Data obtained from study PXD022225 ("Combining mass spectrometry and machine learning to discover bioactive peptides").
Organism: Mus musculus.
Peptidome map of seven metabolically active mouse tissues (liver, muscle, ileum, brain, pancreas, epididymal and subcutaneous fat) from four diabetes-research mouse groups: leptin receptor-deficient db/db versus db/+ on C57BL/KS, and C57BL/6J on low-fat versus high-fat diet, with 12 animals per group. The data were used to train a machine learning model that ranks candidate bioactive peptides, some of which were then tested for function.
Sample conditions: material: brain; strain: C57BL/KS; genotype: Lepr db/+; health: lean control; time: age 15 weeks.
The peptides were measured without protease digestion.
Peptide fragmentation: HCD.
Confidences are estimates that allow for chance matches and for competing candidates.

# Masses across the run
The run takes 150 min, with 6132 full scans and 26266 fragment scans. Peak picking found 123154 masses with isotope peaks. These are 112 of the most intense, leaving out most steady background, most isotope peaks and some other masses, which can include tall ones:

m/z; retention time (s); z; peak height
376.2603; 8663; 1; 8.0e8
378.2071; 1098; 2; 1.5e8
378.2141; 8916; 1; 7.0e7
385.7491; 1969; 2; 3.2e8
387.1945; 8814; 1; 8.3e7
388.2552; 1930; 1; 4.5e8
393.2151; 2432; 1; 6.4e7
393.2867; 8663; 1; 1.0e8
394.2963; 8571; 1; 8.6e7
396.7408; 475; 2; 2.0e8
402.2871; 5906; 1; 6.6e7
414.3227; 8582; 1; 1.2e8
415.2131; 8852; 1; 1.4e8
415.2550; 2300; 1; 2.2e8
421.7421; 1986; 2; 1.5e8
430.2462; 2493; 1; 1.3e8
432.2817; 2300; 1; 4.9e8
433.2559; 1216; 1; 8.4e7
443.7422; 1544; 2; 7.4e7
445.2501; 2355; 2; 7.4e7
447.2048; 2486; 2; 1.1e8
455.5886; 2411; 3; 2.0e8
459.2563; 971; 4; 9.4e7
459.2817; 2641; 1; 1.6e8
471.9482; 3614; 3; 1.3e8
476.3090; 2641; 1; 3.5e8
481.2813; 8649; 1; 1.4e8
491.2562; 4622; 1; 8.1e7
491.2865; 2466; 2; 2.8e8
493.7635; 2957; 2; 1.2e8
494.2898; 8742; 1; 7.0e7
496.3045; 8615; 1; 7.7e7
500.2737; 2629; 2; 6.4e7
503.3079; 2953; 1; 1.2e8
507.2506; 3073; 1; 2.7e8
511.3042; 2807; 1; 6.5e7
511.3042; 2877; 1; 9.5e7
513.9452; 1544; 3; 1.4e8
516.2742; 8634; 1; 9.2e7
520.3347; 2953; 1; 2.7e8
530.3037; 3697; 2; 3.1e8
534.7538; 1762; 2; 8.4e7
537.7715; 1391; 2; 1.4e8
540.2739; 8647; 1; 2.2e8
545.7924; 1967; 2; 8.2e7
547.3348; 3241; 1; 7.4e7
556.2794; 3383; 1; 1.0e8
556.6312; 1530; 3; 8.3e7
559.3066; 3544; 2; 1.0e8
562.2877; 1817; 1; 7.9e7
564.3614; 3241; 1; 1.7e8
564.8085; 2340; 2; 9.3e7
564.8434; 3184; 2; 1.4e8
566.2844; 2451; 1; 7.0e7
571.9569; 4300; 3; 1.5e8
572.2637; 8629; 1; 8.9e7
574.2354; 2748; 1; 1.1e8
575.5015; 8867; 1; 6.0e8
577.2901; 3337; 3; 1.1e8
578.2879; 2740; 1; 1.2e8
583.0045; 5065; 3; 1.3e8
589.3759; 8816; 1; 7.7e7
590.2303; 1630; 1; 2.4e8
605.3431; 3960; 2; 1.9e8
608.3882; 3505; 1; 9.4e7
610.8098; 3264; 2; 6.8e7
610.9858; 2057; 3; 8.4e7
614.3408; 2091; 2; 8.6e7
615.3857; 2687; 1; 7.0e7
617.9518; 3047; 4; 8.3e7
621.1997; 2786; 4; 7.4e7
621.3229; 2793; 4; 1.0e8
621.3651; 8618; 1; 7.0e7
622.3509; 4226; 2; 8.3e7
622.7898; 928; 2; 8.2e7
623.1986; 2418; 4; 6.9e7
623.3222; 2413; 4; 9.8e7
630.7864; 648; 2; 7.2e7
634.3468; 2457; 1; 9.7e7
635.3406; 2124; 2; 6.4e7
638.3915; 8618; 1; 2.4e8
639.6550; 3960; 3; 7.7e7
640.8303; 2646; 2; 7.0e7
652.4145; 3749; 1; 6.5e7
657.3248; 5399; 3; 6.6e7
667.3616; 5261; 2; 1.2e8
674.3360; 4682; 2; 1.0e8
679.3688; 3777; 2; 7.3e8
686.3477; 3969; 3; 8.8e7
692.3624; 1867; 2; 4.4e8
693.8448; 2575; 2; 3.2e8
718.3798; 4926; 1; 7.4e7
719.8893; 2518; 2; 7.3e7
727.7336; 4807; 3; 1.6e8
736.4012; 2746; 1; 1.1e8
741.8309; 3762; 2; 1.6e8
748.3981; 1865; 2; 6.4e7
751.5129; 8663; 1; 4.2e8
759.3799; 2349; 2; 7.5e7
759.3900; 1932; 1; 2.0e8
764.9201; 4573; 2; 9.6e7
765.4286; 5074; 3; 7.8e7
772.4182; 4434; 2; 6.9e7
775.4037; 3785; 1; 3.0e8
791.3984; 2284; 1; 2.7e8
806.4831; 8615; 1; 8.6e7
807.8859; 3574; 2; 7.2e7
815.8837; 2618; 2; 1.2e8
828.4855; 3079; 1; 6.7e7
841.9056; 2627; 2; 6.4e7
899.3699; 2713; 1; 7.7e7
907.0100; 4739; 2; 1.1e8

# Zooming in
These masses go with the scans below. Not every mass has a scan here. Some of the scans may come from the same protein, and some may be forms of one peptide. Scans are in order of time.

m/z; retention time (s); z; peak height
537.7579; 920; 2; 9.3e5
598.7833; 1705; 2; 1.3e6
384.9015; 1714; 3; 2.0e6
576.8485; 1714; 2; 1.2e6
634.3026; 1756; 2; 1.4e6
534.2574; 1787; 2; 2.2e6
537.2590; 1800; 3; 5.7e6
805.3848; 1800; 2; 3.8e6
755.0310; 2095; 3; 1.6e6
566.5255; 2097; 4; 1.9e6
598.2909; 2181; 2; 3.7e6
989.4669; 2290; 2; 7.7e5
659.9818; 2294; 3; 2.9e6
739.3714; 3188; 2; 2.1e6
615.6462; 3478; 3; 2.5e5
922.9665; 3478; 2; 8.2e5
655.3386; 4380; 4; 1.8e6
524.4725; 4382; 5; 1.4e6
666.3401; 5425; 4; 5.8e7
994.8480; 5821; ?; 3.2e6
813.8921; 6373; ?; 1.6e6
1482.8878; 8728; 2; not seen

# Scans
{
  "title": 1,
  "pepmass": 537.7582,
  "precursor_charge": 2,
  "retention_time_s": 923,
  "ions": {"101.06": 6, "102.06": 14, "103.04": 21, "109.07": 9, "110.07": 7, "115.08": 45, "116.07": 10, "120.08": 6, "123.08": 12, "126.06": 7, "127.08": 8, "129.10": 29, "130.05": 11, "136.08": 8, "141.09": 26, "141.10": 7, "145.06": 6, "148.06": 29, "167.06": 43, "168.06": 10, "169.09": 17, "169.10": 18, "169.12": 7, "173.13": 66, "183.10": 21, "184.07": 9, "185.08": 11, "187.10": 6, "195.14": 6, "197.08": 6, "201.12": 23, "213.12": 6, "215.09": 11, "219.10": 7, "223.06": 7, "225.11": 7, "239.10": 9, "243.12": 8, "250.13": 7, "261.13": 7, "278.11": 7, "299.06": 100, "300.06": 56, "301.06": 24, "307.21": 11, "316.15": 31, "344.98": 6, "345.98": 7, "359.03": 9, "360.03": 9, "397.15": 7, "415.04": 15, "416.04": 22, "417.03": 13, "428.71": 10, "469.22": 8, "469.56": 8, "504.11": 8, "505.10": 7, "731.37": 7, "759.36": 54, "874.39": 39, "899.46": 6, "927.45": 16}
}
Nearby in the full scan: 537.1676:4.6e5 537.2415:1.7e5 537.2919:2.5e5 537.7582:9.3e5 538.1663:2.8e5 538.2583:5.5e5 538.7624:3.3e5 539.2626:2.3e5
Explained peaks: 148.06 -> y1 +E | 219.10 -> y2 +A | 874.39 -> y8 | 201.12 -> b2 +SL | 316.15 -> b3 +D | 759.36 -> b7 | 428.71 -> b8++ +P | 927.45 -> b9 +A | 130.05 -> y1-H2O | 173.13 -> a2 | 731.37 -> a7 | 899.46 -> a9 | 102.06 -> Imm-E
Top candidate: SLDSRAEPAE [98%]

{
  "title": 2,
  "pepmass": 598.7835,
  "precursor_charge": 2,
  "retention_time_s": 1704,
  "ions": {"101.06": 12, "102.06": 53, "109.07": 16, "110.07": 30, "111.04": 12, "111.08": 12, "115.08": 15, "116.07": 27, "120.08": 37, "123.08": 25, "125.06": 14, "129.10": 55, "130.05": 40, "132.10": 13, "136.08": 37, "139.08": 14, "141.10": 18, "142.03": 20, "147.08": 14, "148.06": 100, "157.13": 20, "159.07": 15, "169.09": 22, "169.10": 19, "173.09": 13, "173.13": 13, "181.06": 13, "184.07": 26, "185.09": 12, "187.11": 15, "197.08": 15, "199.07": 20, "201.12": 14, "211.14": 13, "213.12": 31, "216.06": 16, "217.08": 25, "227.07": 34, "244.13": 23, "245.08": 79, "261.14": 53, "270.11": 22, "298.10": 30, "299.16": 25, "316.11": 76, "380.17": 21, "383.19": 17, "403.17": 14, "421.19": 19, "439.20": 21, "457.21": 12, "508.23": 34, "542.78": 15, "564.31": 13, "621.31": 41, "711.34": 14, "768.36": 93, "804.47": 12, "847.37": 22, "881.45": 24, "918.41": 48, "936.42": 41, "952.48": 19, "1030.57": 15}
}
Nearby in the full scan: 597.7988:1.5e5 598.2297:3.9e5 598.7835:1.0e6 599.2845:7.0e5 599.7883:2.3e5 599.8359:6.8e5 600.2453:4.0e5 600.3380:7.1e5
Explained peaks: 148.06 -> y1 +E | 261.14 -> y2 +L | 711.34 -> y7 | 768.36 -> y8 +G | 881.45 -> y9 +L | 952.48 -> y10 +A | 245.08 -> b2 +ED | 316.11 -> b3 +A | 936.42 -> b10 | 130.05 -> y1-H2O | 227.07 -> b2-H2O | 298.10 -> b3-H2O | 847.37 -> b9-H2O | 918.41 -> b10-H2O | 102.06 -> a1 | 217.08 -> a2 | 380.17 -> int GGHQ | 110.07 -> Imm-H
Top candidate: EDALGGHQGALE [99%]

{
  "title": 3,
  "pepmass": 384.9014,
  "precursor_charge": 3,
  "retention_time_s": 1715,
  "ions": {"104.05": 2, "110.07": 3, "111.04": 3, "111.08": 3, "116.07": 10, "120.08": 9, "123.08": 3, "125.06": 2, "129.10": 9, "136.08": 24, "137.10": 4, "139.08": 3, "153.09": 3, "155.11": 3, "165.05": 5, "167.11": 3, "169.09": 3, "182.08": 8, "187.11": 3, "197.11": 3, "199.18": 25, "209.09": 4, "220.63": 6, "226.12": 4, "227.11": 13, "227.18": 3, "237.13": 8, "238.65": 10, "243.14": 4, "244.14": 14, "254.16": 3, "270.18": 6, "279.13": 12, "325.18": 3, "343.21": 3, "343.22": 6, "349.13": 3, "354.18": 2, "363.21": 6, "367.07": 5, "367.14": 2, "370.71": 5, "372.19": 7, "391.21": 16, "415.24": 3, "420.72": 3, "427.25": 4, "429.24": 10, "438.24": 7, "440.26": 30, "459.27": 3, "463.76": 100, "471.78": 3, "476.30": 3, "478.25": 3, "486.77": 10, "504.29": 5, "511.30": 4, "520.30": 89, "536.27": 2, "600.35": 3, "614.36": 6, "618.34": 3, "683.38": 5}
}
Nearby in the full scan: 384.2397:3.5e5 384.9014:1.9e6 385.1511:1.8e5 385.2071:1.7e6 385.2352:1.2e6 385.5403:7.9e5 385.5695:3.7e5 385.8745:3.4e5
Explained peaks: 116.07 -> y1 +P | 187.11 -> y2 +A | 343.21 -> y3 +R | 440.26 -> y4 +P | 220.63 -> y4++ | 683.38 -> y7 +GSV | 463.76 -> y9++ +SR | 520.30 -> y10++ +L | 227.18 -> b2 +LL | 614.36 -> b6 | 511.30 -> y10-H2O++ | 199.18 -> a2 | 244.14 -> int SR | 254.16 -> int PR
Top candidate: LLSRGSVPRAP [99%]

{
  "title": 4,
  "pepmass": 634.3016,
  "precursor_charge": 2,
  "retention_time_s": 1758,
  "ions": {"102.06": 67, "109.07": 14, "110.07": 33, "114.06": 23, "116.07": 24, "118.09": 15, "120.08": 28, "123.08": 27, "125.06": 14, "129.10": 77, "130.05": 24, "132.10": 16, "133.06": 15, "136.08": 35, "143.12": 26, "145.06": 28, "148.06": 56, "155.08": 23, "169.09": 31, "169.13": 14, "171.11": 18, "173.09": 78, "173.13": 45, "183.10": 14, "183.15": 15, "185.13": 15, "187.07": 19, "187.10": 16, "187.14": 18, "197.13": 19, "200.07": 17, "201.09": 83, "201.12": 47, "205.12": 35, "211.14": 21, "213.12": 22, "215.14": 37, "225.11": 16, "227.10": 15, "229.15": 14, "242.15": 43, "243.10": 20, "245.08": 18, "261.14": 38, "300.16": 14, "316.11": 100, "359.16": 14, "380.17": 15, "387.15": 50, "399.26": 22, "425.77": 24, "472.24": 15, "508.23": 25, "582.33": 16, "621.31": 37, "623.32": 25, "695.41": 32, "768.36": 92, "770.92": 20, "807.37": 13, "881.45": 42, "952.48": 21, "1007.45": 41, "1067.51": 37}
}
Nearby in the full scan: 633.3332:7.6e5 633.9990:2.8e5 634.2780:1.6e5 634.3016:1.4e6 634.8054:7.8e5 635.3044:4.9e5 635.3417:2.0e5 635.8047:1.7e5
Compared with scan 2, this peptide measures about 71.04 Da heavier. Shared peaks include scan 2's y1, y2, y8, y9 and y10. Moved by the same mass: that scan's b2 to 316.11 (b3 here), b3 to 387.15 (b4 here), b10 to 1007.45 (b11 here).
Explained peaks: 148.06 -> y1 +E | 261.14 -> y2 +L | 768.36 -> y8 | 881.45 -> y9 +L | 952.48 -> y10 +A | 1067.51 -> y11 +D | 201.09 -> b2 +AE | 316.11 -> b3 +D | 387.15 -> b4 +A | 1007.45 -> b11 | 130.05 -> y1-H2O | 173.09 -> a2 | 359.16 -> a4 | 242.15 -> int ALG | 300.16 -> int DAL | 380.17 -> int GGHQ | 102.06 -> Imm-E | 110.07 -> Imm-H
Top candidate: AEDALGGHQGALE [99%]

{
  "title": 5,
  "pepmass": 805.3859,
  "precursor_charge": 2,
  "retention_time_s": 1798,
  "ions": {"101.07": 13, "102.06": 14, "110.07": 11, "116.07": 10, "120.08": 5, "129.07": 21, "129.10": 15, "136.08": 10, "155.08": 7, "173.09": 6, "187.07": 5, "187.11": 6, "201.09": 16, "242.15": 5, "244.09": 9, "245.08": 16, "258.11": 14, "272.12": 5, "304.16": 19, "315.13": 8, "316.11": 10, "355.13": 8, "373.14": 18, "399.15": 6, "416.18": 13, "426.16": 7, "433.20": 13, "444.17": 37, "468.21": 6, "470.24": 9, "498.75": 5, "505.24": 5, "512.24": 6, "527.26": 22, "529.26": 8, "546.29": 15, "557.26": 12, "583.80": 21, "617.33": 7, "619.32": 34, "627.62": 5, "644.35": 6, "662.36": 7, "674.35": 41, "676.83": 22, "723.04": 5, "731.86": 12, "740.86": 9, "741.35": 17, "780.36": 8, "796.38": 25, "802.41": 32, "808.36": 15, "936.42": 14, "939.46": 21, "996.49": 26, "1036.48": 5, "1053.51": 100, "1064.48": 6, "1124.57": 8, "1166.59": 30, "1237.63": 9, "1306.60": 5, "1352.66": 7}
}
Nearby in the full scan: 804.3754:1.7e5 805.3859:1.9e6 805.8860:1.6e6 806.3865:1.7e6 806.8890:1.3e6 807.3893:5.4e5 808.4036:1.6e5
Explained peaks: 304.16 -> y2 +RE | 433.20 -> y3 +E | 546.29 -> y4 +L | 617.33 -> y5 +A | 674.35 -> y6 +G | 802.41 -> y7 +Q | 939.46 -> y8 +H | 470.24 -> y8++ | 996.49 -> y9 +G | 498.75 -> y9++ | 1053.51 -> y10 +G | 527.26 -> y10++ | 1166.59 -> y11 +L | 583.80 -> y11++ | 1237.63 -> y12 +A | 619.32 -> y12++ | 1352.66 -> y13 +D | 676.83 -> y13++ | 741.35 -> y14++ +E | 129.07 -> b2 +GA | 258.11 -> b3 +E | 373.14 -> b4 +D | 444.17 -> b5 +A | 557.26 -> b6 +L | 808.36 -> b9 +GGH | 936.42 -> b10 +Q | 1064.48 -> b12 +GA | 1306.60 -> b14 +LE | 731.86 -> b15++ +R | 416.18 -> y3-NH3 | 529.26 -> y4-NH3 | 1036.48 -> y10-NH3 | 355.13 -> b4-H2O | 426.16 -> b5-H2O | 101.07 -> a2 | 780.36 -> a9 | 796.38 -> parent-H2O++ | 173.09 -> int AE-CO | 187.07 -> int DA | 201.09 -> int AE | 242.15 -> int ALG | 245.08 -> int ED | 316.11 -> int AED | 102.06 -> Imm-E | 110.07 -> Imm-H
Top candidate: GAEDALGGHQGALERE [99%]

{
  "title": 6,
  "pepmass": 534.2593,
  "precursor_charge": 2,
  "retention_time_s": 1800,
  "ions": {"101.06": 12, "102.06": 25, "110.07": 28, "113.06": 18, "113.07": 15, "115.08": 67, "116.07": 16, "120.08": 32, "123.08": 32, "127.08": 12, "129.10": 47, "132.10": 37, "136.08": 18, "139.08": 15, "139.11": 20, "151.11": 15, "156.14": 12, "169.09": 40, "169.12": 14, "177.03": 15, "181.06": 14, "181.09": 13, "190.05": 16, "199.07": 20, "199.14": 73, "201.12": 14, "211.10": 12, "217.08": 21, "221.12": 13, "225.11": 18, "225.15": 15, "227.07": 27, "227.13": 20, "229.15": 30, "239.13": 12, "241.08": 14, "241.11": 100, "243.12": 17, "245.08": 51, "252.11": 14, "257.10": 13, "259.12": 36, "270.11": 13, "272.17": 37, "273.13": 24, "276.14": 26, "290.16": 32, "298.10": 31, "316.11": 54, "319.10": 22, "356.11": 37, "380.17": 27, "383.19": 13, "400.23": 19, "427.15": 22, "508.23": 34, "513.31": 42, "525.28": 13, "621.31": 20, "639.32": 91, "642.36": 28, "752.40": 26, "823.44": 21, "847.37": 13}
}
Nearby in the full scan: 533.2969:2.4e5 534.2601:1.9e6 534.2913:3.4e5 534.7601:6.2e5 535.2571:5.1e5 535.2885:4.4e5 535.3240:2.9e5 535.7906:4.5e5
Against scan 2, this peptide measures about 129.05 Da lighter. The peaks in common include scan 2's b2 and b3. Shifted by that mass: that scan's y8 to 639.32 (y7 here), y9 to 752.40 (y8 here), y10 to 823.44 (y9 here).
Explained peaks: 132.10 -> y1 +L | 525.28 -> y5 | 639.32 -> y7 +GG | 752.40 -> y8 +L | 823.44 -> y9 +A | 245.08 -> b2 +ED | 316.11 -> b3 +A | 227.07 -> b2-H2O | 298.10 -> b3-H2O | 847.37 -> b9-H2O | 102.06 -> a1 | 217.08 -> a2 | 252.11 -> int GGH | 380.17 -> int GGHQ | 110.07 -> Imm-H
Top candidate: EDALGGHQGAL [99%]

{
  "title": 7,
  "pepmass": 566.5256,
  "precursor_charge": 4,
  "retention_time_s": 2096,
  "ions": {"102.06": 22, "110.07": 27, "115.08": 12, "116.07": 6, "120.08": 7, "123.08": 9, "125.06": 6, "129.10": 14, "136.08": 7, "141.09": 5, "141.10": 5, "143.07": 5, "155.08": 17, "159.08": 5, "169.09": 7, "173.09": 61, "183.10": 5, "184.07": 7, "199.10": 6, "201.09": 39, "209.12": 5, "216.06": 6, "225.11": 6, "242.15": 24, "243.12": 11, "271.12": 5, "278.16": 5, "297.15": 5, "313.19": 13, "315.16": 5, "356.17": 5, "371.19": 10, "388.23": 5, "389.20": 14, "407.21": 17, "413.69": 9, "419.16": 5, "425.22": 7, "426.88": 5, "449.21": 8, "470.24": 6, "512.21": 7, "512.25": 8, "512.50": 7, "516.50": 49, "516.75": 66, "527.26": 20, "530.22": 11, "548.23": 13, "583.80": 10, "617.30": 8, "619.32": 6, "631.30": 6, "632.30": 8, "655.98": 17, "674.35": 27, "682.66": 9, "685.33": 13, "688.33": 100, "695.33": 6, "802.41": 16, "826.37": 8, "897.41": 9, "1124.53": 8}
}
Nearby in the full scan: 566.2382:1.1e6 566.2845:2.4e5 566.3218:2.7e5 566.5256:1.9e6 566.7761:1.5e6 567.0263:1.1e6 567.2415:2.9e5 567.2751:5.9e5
Relative to scan 5, the neutral mass is about 653.32 Da heavier. The peaks in common include that scan's y6, y7, y8++, y10++, y11++ and y12++.
Explained peaks: 674.35 -> y6 | 802.41 -> y7 +Q | 470.24 -> y8++ +H | 527.26 -> y10++ +GG | 583.80 -> y11++ +L | 619.32 -> y12++ +A | 632.30 -> y18+++ | 655.98 -> y19+++ +A | 688.33 -> y20+++ +P | 516.50 -> y20++++ | 201.09 -> b2 +AE | 356.17 -> b7++ | 173.09 -> a2 | 242.15 -> int ALG | 102.06 -> Imm-E | 110.07 -> Imm-H | 516.75 -> y20++++ isotope
Top candidate: AEPAERGAEDALGGHQGALERE [90%]

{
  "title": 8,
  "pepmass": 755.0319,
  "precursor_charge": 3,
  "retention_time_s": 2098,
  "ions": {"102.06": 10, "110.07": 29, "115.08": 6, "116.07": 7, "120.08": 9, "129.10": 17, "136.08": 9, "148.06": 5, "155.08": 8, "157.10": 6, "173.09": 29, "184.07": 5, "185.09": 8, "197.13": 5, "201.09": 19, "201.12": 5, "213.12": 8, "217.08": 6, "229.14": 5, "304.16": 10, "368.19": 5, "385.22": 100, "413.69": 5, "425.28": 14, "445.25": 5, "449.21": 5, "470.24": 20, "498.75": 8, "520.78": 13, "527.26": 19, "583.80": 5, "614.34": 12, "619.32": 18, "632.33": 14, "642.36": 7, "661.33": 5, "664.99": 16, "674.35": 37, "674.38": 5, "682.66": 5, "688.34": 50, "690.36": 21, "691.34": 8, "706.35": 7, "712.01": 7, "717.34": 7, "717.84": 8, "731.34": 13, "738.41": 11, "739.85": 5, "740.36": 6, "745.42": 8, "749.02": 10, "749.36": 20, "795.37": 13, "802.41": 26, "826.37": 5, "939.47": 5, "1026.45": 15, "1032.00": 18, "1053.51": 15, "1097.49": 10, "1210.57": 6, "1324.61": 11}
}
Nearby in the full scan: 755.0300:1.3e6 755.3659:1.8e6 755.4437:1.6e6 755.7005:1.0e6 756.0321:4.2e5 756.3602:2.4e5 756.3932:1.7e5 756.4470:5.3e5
Same neutral mass as scan 7, in a different charge state and at about the same time. Shared peaks include scan 7's b2, y6, y7, y8++, y10++, y11++, y12++ and y20+++.
Explained peaks: 148.06 -> y1 +E | 304.16 -> y2 +R | 674.35 -> y6 | 802.41 -> y7 +Q | 939.47 -> y8 +H | 470.24 -> y8++ | 498.75 -> y9++ +G | 1053.51 -> y10 +G | 527.26 -> y10++ | 583.80 -> y11++ +L | 619.32 -> y12++ +A | 1032.00 -> y20++ | 688.34 -> y20+++ | 201.09 -> b2 +AE | 1026.45 -> b10 | 1097.49 -> b11 +A | 1210.57 -> b12 +L | 1324.61 -> b14 +GG | 731.34 -> b15++ +H | 795.37 -> b16++ +Q | 173.09 -> a2 | 749.02 -> parent-H2O+++ | 749.36 -> parent-NH3+++ | 102.06 -> Imm-E | 110.07 -> Imm-H
Top candidate: AEPAERGAEDALGGHQGALERE [90%]

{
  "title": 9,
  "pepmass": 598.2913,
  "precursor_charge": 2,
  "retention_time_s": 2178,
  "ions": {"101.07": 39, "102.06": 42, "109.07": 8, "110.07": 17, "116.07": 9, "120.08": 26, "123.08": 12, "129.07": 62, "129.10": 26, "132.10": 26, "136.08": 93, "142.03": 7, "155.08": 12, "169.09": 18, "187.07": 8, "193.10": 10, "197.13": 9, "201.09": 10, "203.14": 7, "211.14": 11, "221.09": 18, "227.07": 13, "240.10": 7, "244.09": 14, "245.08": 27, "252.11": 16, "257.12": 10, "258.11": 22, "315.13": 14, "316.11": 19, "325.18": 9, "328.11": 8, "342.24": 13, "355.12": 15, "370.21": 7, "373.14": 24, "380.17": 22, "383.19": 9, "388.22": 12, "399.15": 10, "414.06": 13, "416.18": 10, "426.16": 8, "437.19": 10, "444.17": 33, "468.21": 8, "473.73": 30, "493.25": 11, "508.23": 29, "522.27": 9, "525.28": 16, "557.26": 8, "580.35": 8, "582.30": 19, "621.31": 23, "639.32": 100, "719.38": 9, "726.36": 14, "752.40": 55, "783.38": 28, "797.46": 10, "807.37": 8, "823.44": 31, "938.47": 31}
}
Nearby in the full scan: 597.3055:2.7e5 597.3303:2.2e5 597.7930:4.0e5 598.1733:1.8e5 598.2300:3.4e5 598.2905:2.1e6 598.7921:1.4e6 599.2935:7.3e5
Compared with scan 6, the neutral mass is about 128.06 Da heavier. Recurring here: scan 6's y1, y5, y7, y8 and y9. Moved by the same mass: scan 6's b2 to 373.14 (b4 here), b3 to 444.17 (b5 here).
Explained peaks: 132.10 -> y1 +L | 203.14 -> y2 +A | 388.22 -> y4 +QG | 525.28 -> y5 +H | 582.30 -> y6 +G | 639.32 -> y7 +G | 752.40 -> y8 +L | 823.44 -> y9 +A | 938.47 -> y10 +D | 129.07 -> b2 +GA | 258.11 -> b3 +E | 373.14 -> b4 +D | 444.17 -> b5 +A | 557.26 -> b6 +L | 370.21 -> y4-H2O | 240.10 -> b3-H2O | 355.12 -> b4-H2O | 426.16 -> b5-H2O | 101.07 -> a2 | 416.18 -> a5 | 187.07 -> int DA | 201.09 -> int AE | 227.07 -> int ED-H2O | 245.08 -> int ED | 252.11 -> int GGH | 257.12 -> int QGA | 316.11 -> int AED | 380.17 -> int GGHQ | 102.06 -> Imm-E | 110.07 -> Imm-H
Top candidate: GAEDALGGHQGAL [99%]

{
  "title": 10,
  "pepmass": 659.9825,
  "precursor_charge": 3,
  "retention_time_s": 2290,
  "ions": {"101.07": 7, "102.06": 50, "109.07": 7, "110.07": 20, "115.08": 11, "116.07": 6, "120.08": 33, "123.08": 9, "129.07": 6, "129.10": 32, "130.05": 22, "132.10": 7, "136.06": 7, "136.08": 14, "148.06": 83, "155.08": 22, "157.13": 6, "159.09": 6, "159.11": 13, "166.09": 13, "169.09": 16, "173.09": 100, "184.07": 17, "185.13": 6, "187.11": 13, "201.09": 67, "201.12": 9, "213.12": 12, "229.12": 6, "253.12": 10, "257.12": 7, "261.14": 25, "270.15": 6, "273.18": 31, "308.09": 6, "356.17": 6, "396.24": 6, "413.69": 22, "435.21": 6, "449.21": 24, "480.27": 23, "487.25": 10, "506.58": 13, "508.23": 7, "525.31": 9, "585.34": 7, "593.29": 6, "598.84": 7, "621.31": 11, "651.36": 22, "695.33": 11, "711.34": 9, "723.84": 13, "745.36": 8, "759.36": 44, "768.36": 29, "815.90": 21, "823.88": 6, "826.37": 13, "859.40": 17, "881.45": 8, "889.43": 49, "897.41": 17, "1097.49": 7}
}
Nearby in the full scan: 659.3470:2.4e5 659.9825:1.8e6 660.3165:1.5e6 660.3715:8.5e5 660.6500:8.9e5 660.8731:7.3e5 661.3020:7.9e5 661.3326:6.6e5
Against scan 7, this peptide measures about 285.15 Da lighter. The peaks in common include that scan's b2 and b7++. Shifted by that mass, divided by the ion's charge: that scan's y20+++ to 593.29 (y18+++ here).
Explained peaks: 148.06 -> y1 +E | 261.14 -> y2 +L | 768.36 -> y8 | 881.45 -> y9 +L | 889.43 -> y18++ | 593.29 -> y18+++ | 201.09 -> b2 +AE | 711.34 -> b7 | 356.17 -> b7++ | 1097.49 -> b11 | 823.88 -> b17++ | 859.40 -> b18++ +A | 130.05 -> y1-H2O | 173.09 -> a2 | 270.15 -> a3 | 257.12 -> int QGA | 101.07 -> Imm-Q | 102.06 -> Imm-E | 110.07 -> Imm-H
Top candidate: AEPAERGAEDALGGHQGALE [85%]; or AEPAERGADEALGGHQGALE [5%]
The order of two neighbouring residues is in doubt.

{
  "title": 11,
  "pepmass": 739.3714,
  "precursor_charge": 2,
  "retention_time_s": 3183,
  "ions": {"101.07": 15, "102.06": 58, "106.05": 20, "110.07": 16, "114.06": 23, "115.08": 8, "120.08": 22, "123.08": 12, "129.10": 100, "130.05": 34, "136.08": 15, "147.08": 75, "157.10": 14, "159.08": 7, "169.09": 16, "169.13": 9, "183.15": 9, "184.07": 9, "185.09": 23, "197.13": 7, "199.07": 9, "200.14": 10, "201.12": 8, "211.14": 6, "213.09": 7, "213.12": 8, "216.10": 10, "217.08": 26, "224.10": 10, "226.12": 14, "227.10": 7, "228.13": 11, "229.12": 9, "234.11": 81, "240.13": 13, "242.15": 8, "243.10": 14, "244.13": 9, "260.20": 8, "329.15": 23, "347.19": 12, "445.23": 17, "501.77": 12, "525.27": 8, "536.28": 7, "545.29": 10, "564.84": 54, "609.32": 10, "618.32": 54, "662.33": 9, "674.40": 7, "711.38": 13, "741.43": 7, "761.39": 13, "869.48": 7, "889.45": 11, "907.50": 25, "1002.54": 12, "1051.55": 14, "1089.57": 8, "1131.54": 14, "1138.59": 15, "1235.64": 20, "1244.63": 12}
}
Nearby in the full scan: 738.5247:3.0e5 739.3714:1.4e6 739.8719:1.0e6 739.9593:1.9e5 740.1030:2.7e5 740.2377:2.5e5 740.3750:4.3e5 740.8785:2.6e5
Explained peaks: 147.08 -> y1 +Q | 234.11 -> y2 +S | 347.19 -> y3 +L | 711.38 -> y6 +HVQ | 907.50 -> y8 +PV | 1051.55 -> y10 +GS | 1138.59 -> y11 +S | 1235.64 -> y12 +P | 618.32 -> y12++ | 114.06 -> b1 +[Acetyl]-A | 243.10 -> b2 +E | 1131.54 -> b11 | 1244.63 -> b12 +L | 130.05 -> y1-NH3 | 216.10 -> y2-H2O | 217.08 -> y2-NH3 | 609.32 -> y12-H2O++ | 157.10 -> int PS-CO | 169.13 -> int PV-CO | 185.09 -> int PS | 197.13 -> int PV | 200.14 -> int VQ-CO | 201.12 -> int LS | 227.10 -> int EP | 228.13 -> int VQ | 242.15 -> int QL | 329.15 -> int PSGS | 525.27 -> int PSGSPV | 674.40 -> int PVHVQL | 101.07 -> Imm-Q | 102.06 -> Imm-E | 110.07 -> Imm-H
Top candidate: [Acetyl]-AEPSGSPVHVQLSQ [99%]

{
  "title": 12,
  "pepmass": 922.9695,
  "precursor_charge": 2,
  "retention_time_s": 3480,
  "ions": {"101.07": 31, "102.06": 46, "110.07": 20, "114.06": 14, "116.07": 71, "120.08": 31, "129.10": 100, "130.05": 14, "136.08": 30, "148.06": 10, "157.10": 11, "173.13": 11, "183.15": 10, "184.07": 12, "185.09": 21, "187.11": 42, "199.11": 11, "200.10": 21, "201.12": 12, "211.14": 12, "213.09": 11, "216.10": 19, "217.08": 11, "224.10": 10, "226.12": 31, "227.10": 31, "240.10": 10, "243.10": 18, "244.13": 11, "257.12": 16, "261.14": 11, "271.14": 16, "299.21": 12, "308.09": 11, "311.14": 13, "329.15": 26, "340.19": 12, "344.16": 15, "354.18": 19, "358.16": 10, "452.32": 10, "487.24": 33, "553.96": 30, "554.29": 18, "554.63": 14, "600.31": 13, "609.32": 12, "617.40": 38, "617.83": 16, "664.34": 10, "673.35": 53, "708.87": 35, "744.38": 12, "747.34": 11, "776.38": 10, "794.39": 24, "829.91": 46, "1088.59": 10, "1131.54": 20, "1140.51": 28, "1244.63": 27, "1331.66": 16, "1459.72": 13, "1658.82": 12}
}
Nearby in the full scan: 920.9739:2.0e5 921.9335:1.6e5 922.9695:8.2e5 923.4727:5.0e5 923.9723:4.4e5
Relative to scan 11, the neutral mass is about 367.20 Da heavier. Shared peaks include that scan's b1, b2, b11 and b12.
Explained peaks: 116.07 -> y1 +P | 187.11 -> y2 +A | 114.06 -> b1 +[Acetyl]-A | 243.10 -> b2 +E | 1131.54 -> b11 | 1244.63 -> b12 +L | 1331.66 -> b13 +S | 1459.72 -> b14 +Q | 794.39 -> b15++ +Q | 1658.82 -> b16 +A | 829.91 -> b16++ | 744.38 -> y15-H2O++ | 271.14 -> int QAA | 329.15 -> int PSGS | 344.16 -> int SQQ | 101.07 -> Imm-Q | 102.06 -> Imm-E | 110.07 -> Imm-H
Top candidate: [Acetyl]-AEPSGSPVHVQLSQQAAP [99%]

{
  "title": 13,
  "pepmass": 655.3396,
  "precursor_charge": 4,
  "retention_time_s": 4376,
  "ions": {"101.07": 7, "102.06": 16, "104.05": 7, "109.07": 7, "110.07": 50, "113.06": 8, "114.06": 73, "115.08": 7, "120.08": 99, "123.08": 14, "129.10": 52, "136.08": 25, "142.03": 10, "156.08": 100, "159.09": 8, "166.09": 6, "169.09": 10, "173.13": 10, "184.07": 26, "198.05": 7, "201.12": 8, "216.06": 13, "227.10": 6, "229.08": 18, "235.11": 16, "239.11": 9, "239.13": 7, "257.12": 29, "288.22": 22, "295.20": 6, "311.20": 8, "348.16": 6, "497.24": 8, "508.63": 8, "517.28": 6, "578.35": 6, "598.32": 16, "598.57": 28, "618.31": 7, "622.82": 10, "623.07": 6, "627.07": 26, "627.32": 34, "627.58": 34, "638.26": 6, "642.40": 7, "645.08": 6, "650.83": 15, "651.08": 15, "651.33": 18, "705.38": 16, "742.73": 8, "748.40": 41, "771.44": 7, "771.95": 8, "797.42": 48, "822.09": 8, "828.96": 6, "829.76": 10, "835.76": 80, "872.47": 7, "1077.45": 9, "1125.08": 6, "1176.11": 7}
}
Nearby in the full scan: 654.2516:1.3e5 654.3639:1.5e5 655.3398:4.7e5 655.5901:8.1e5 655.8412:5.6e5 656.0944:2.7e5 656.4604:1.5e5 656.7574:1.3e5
Explained peaks: 156.08 -> y1 +H | 257.12 -> y2 +T | 517.28 -> y4 +FI | 578.35 -> y10++ | 642.40 -> y11++ +K | 771.44 -> y13++ +EE | 828.96 -> y14++ +D | 872.47 -> y15++ +S | 705.38 -> y18+++ +DRV | 748.40 -> y19+++ +E | 797.42 -> y20+++ +F | 598.32 -> y20++++ | 835.76 -> y21+++ +D | 627.07 -> y21++++ | 114.06 -> b1 +[Acetyl]-A | 229.08 -> b2 +D | 1077.45 -> b9 | 239.11 -> y2-H2O | 348.16 -> a3 | 650.83 -> parent-H2O++++ | 651.08 -> parent-NH3++++ | 102.06 -> Imm-E | 110.07 -> Imm-H | 120.08 -> Imm-F | 598.57 -> y20++++ isotope | 627.32 -> y21++++ isotope | 627.58 -> y21++++ 2nd isotope | 651.33 -> parent-NH3++++ isotope | 771.95 -> y13++ isotope
Top candidate: [Acetyl]-ADFEDRVSDEEKVRIAAKFITH [99%]

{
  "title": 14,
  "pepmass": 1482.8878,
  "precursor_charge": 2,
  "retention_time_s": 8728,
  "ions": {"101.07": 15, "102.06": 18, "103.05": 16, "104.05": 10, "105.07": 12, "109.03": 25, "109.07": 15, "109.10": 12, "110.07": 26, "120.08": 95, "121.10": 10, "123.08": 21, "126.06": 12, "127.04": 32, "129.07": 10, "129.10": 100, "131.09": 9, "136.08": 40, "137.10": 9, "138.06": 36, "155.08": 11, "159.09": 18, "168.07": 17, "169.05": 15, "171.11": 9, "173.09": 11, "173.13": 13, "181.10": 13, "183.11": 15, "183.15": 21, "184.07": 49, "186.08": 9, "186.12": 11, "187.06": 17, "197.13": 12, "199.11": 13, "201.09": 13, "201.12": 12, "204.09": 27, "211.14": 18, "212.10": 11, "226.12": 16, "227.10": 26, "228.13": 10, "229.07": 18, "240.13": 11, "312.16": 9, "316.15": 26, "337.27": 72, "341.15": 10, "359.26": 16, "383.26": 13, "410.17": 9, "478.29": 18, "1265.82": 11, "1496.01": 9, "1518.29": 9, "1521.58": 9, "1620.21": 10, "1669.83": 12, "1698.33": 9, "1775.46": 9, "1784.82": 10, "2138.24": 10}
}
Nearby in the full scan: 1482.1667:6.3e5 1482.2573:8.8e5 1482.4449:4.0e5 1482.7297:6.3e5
Explained peaks: no assignments
Top candidate: no confident match

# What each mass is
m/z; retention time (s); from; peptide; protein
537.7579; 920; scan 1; SLDSRAEPAE; Crh
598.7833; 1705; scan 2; EDALGGHQGALE; Crh
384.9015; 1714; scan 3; LLSRGSVPRAP; Crh
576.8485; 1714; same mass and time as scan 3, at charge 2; LLSRGSVPRAP; Crh
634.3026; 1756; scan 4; AEDALGGHQGALE; Crh
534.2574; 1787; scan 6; EDALGGHQGAL; Crh
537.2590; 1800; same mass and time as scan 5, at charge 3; GAEDALGGHQGALERE; Crh
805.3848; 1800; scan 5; GAEDALGGHQGALERE; Crh
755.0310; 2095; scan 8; AEPAERGAEDALGGHQGALERE; Crh
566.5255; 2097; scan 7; AEPAERGAEDALGGHQGALERE; Crh
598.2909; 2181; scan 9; GAEDALGGHQGAL; Crh
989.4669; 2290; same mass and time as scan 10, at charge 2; AEPAERGAEDALGGHQGALE; Crh
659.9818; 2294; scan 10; AEPAERGAEDALGGHQGALE; Crh
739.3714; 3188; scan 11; [Acetyl]-AEPSGSPVHVQLSQ; Stk39
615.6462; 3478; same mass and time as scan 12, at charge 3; [Acetyl]-AEPSGSPVHVQLSQQAAP; Stk39
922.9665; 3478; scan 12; [Acetyl]-AEPSGSPVHVQLSQQAAP; Stk39
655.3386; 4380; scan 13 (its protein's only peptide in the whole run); [Acetyl]-ADFEDRVSDEEKVRIAAKFITH; Capza1 (rests on one peptide)
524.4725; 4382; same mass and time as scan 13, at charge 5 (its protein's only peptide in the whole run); [Acetyl]-ADFEDRVSDEEKVRIAAKFITH; Capza1 (rests on one peptide)
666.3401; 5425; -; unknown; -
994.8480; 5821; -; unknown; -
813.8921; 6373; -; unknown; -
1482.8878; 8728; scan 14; unknown; -

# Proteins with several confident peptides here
- Scans 1, 2, 3, 4, 5, 6, 7, 8, 9 and 10: 9 peptides of Corticoliberin (Crh, Q8CIT0). These scans cover residues 25-35 and 116-142 of its 187 residues.
- Scans 11 and 12: 2 peptides of STE20/SPS1-related proline-alanine-rich protein kinase (Stk39, Q9Z1W9). These scans cover residues 2-19 of its 556 residues.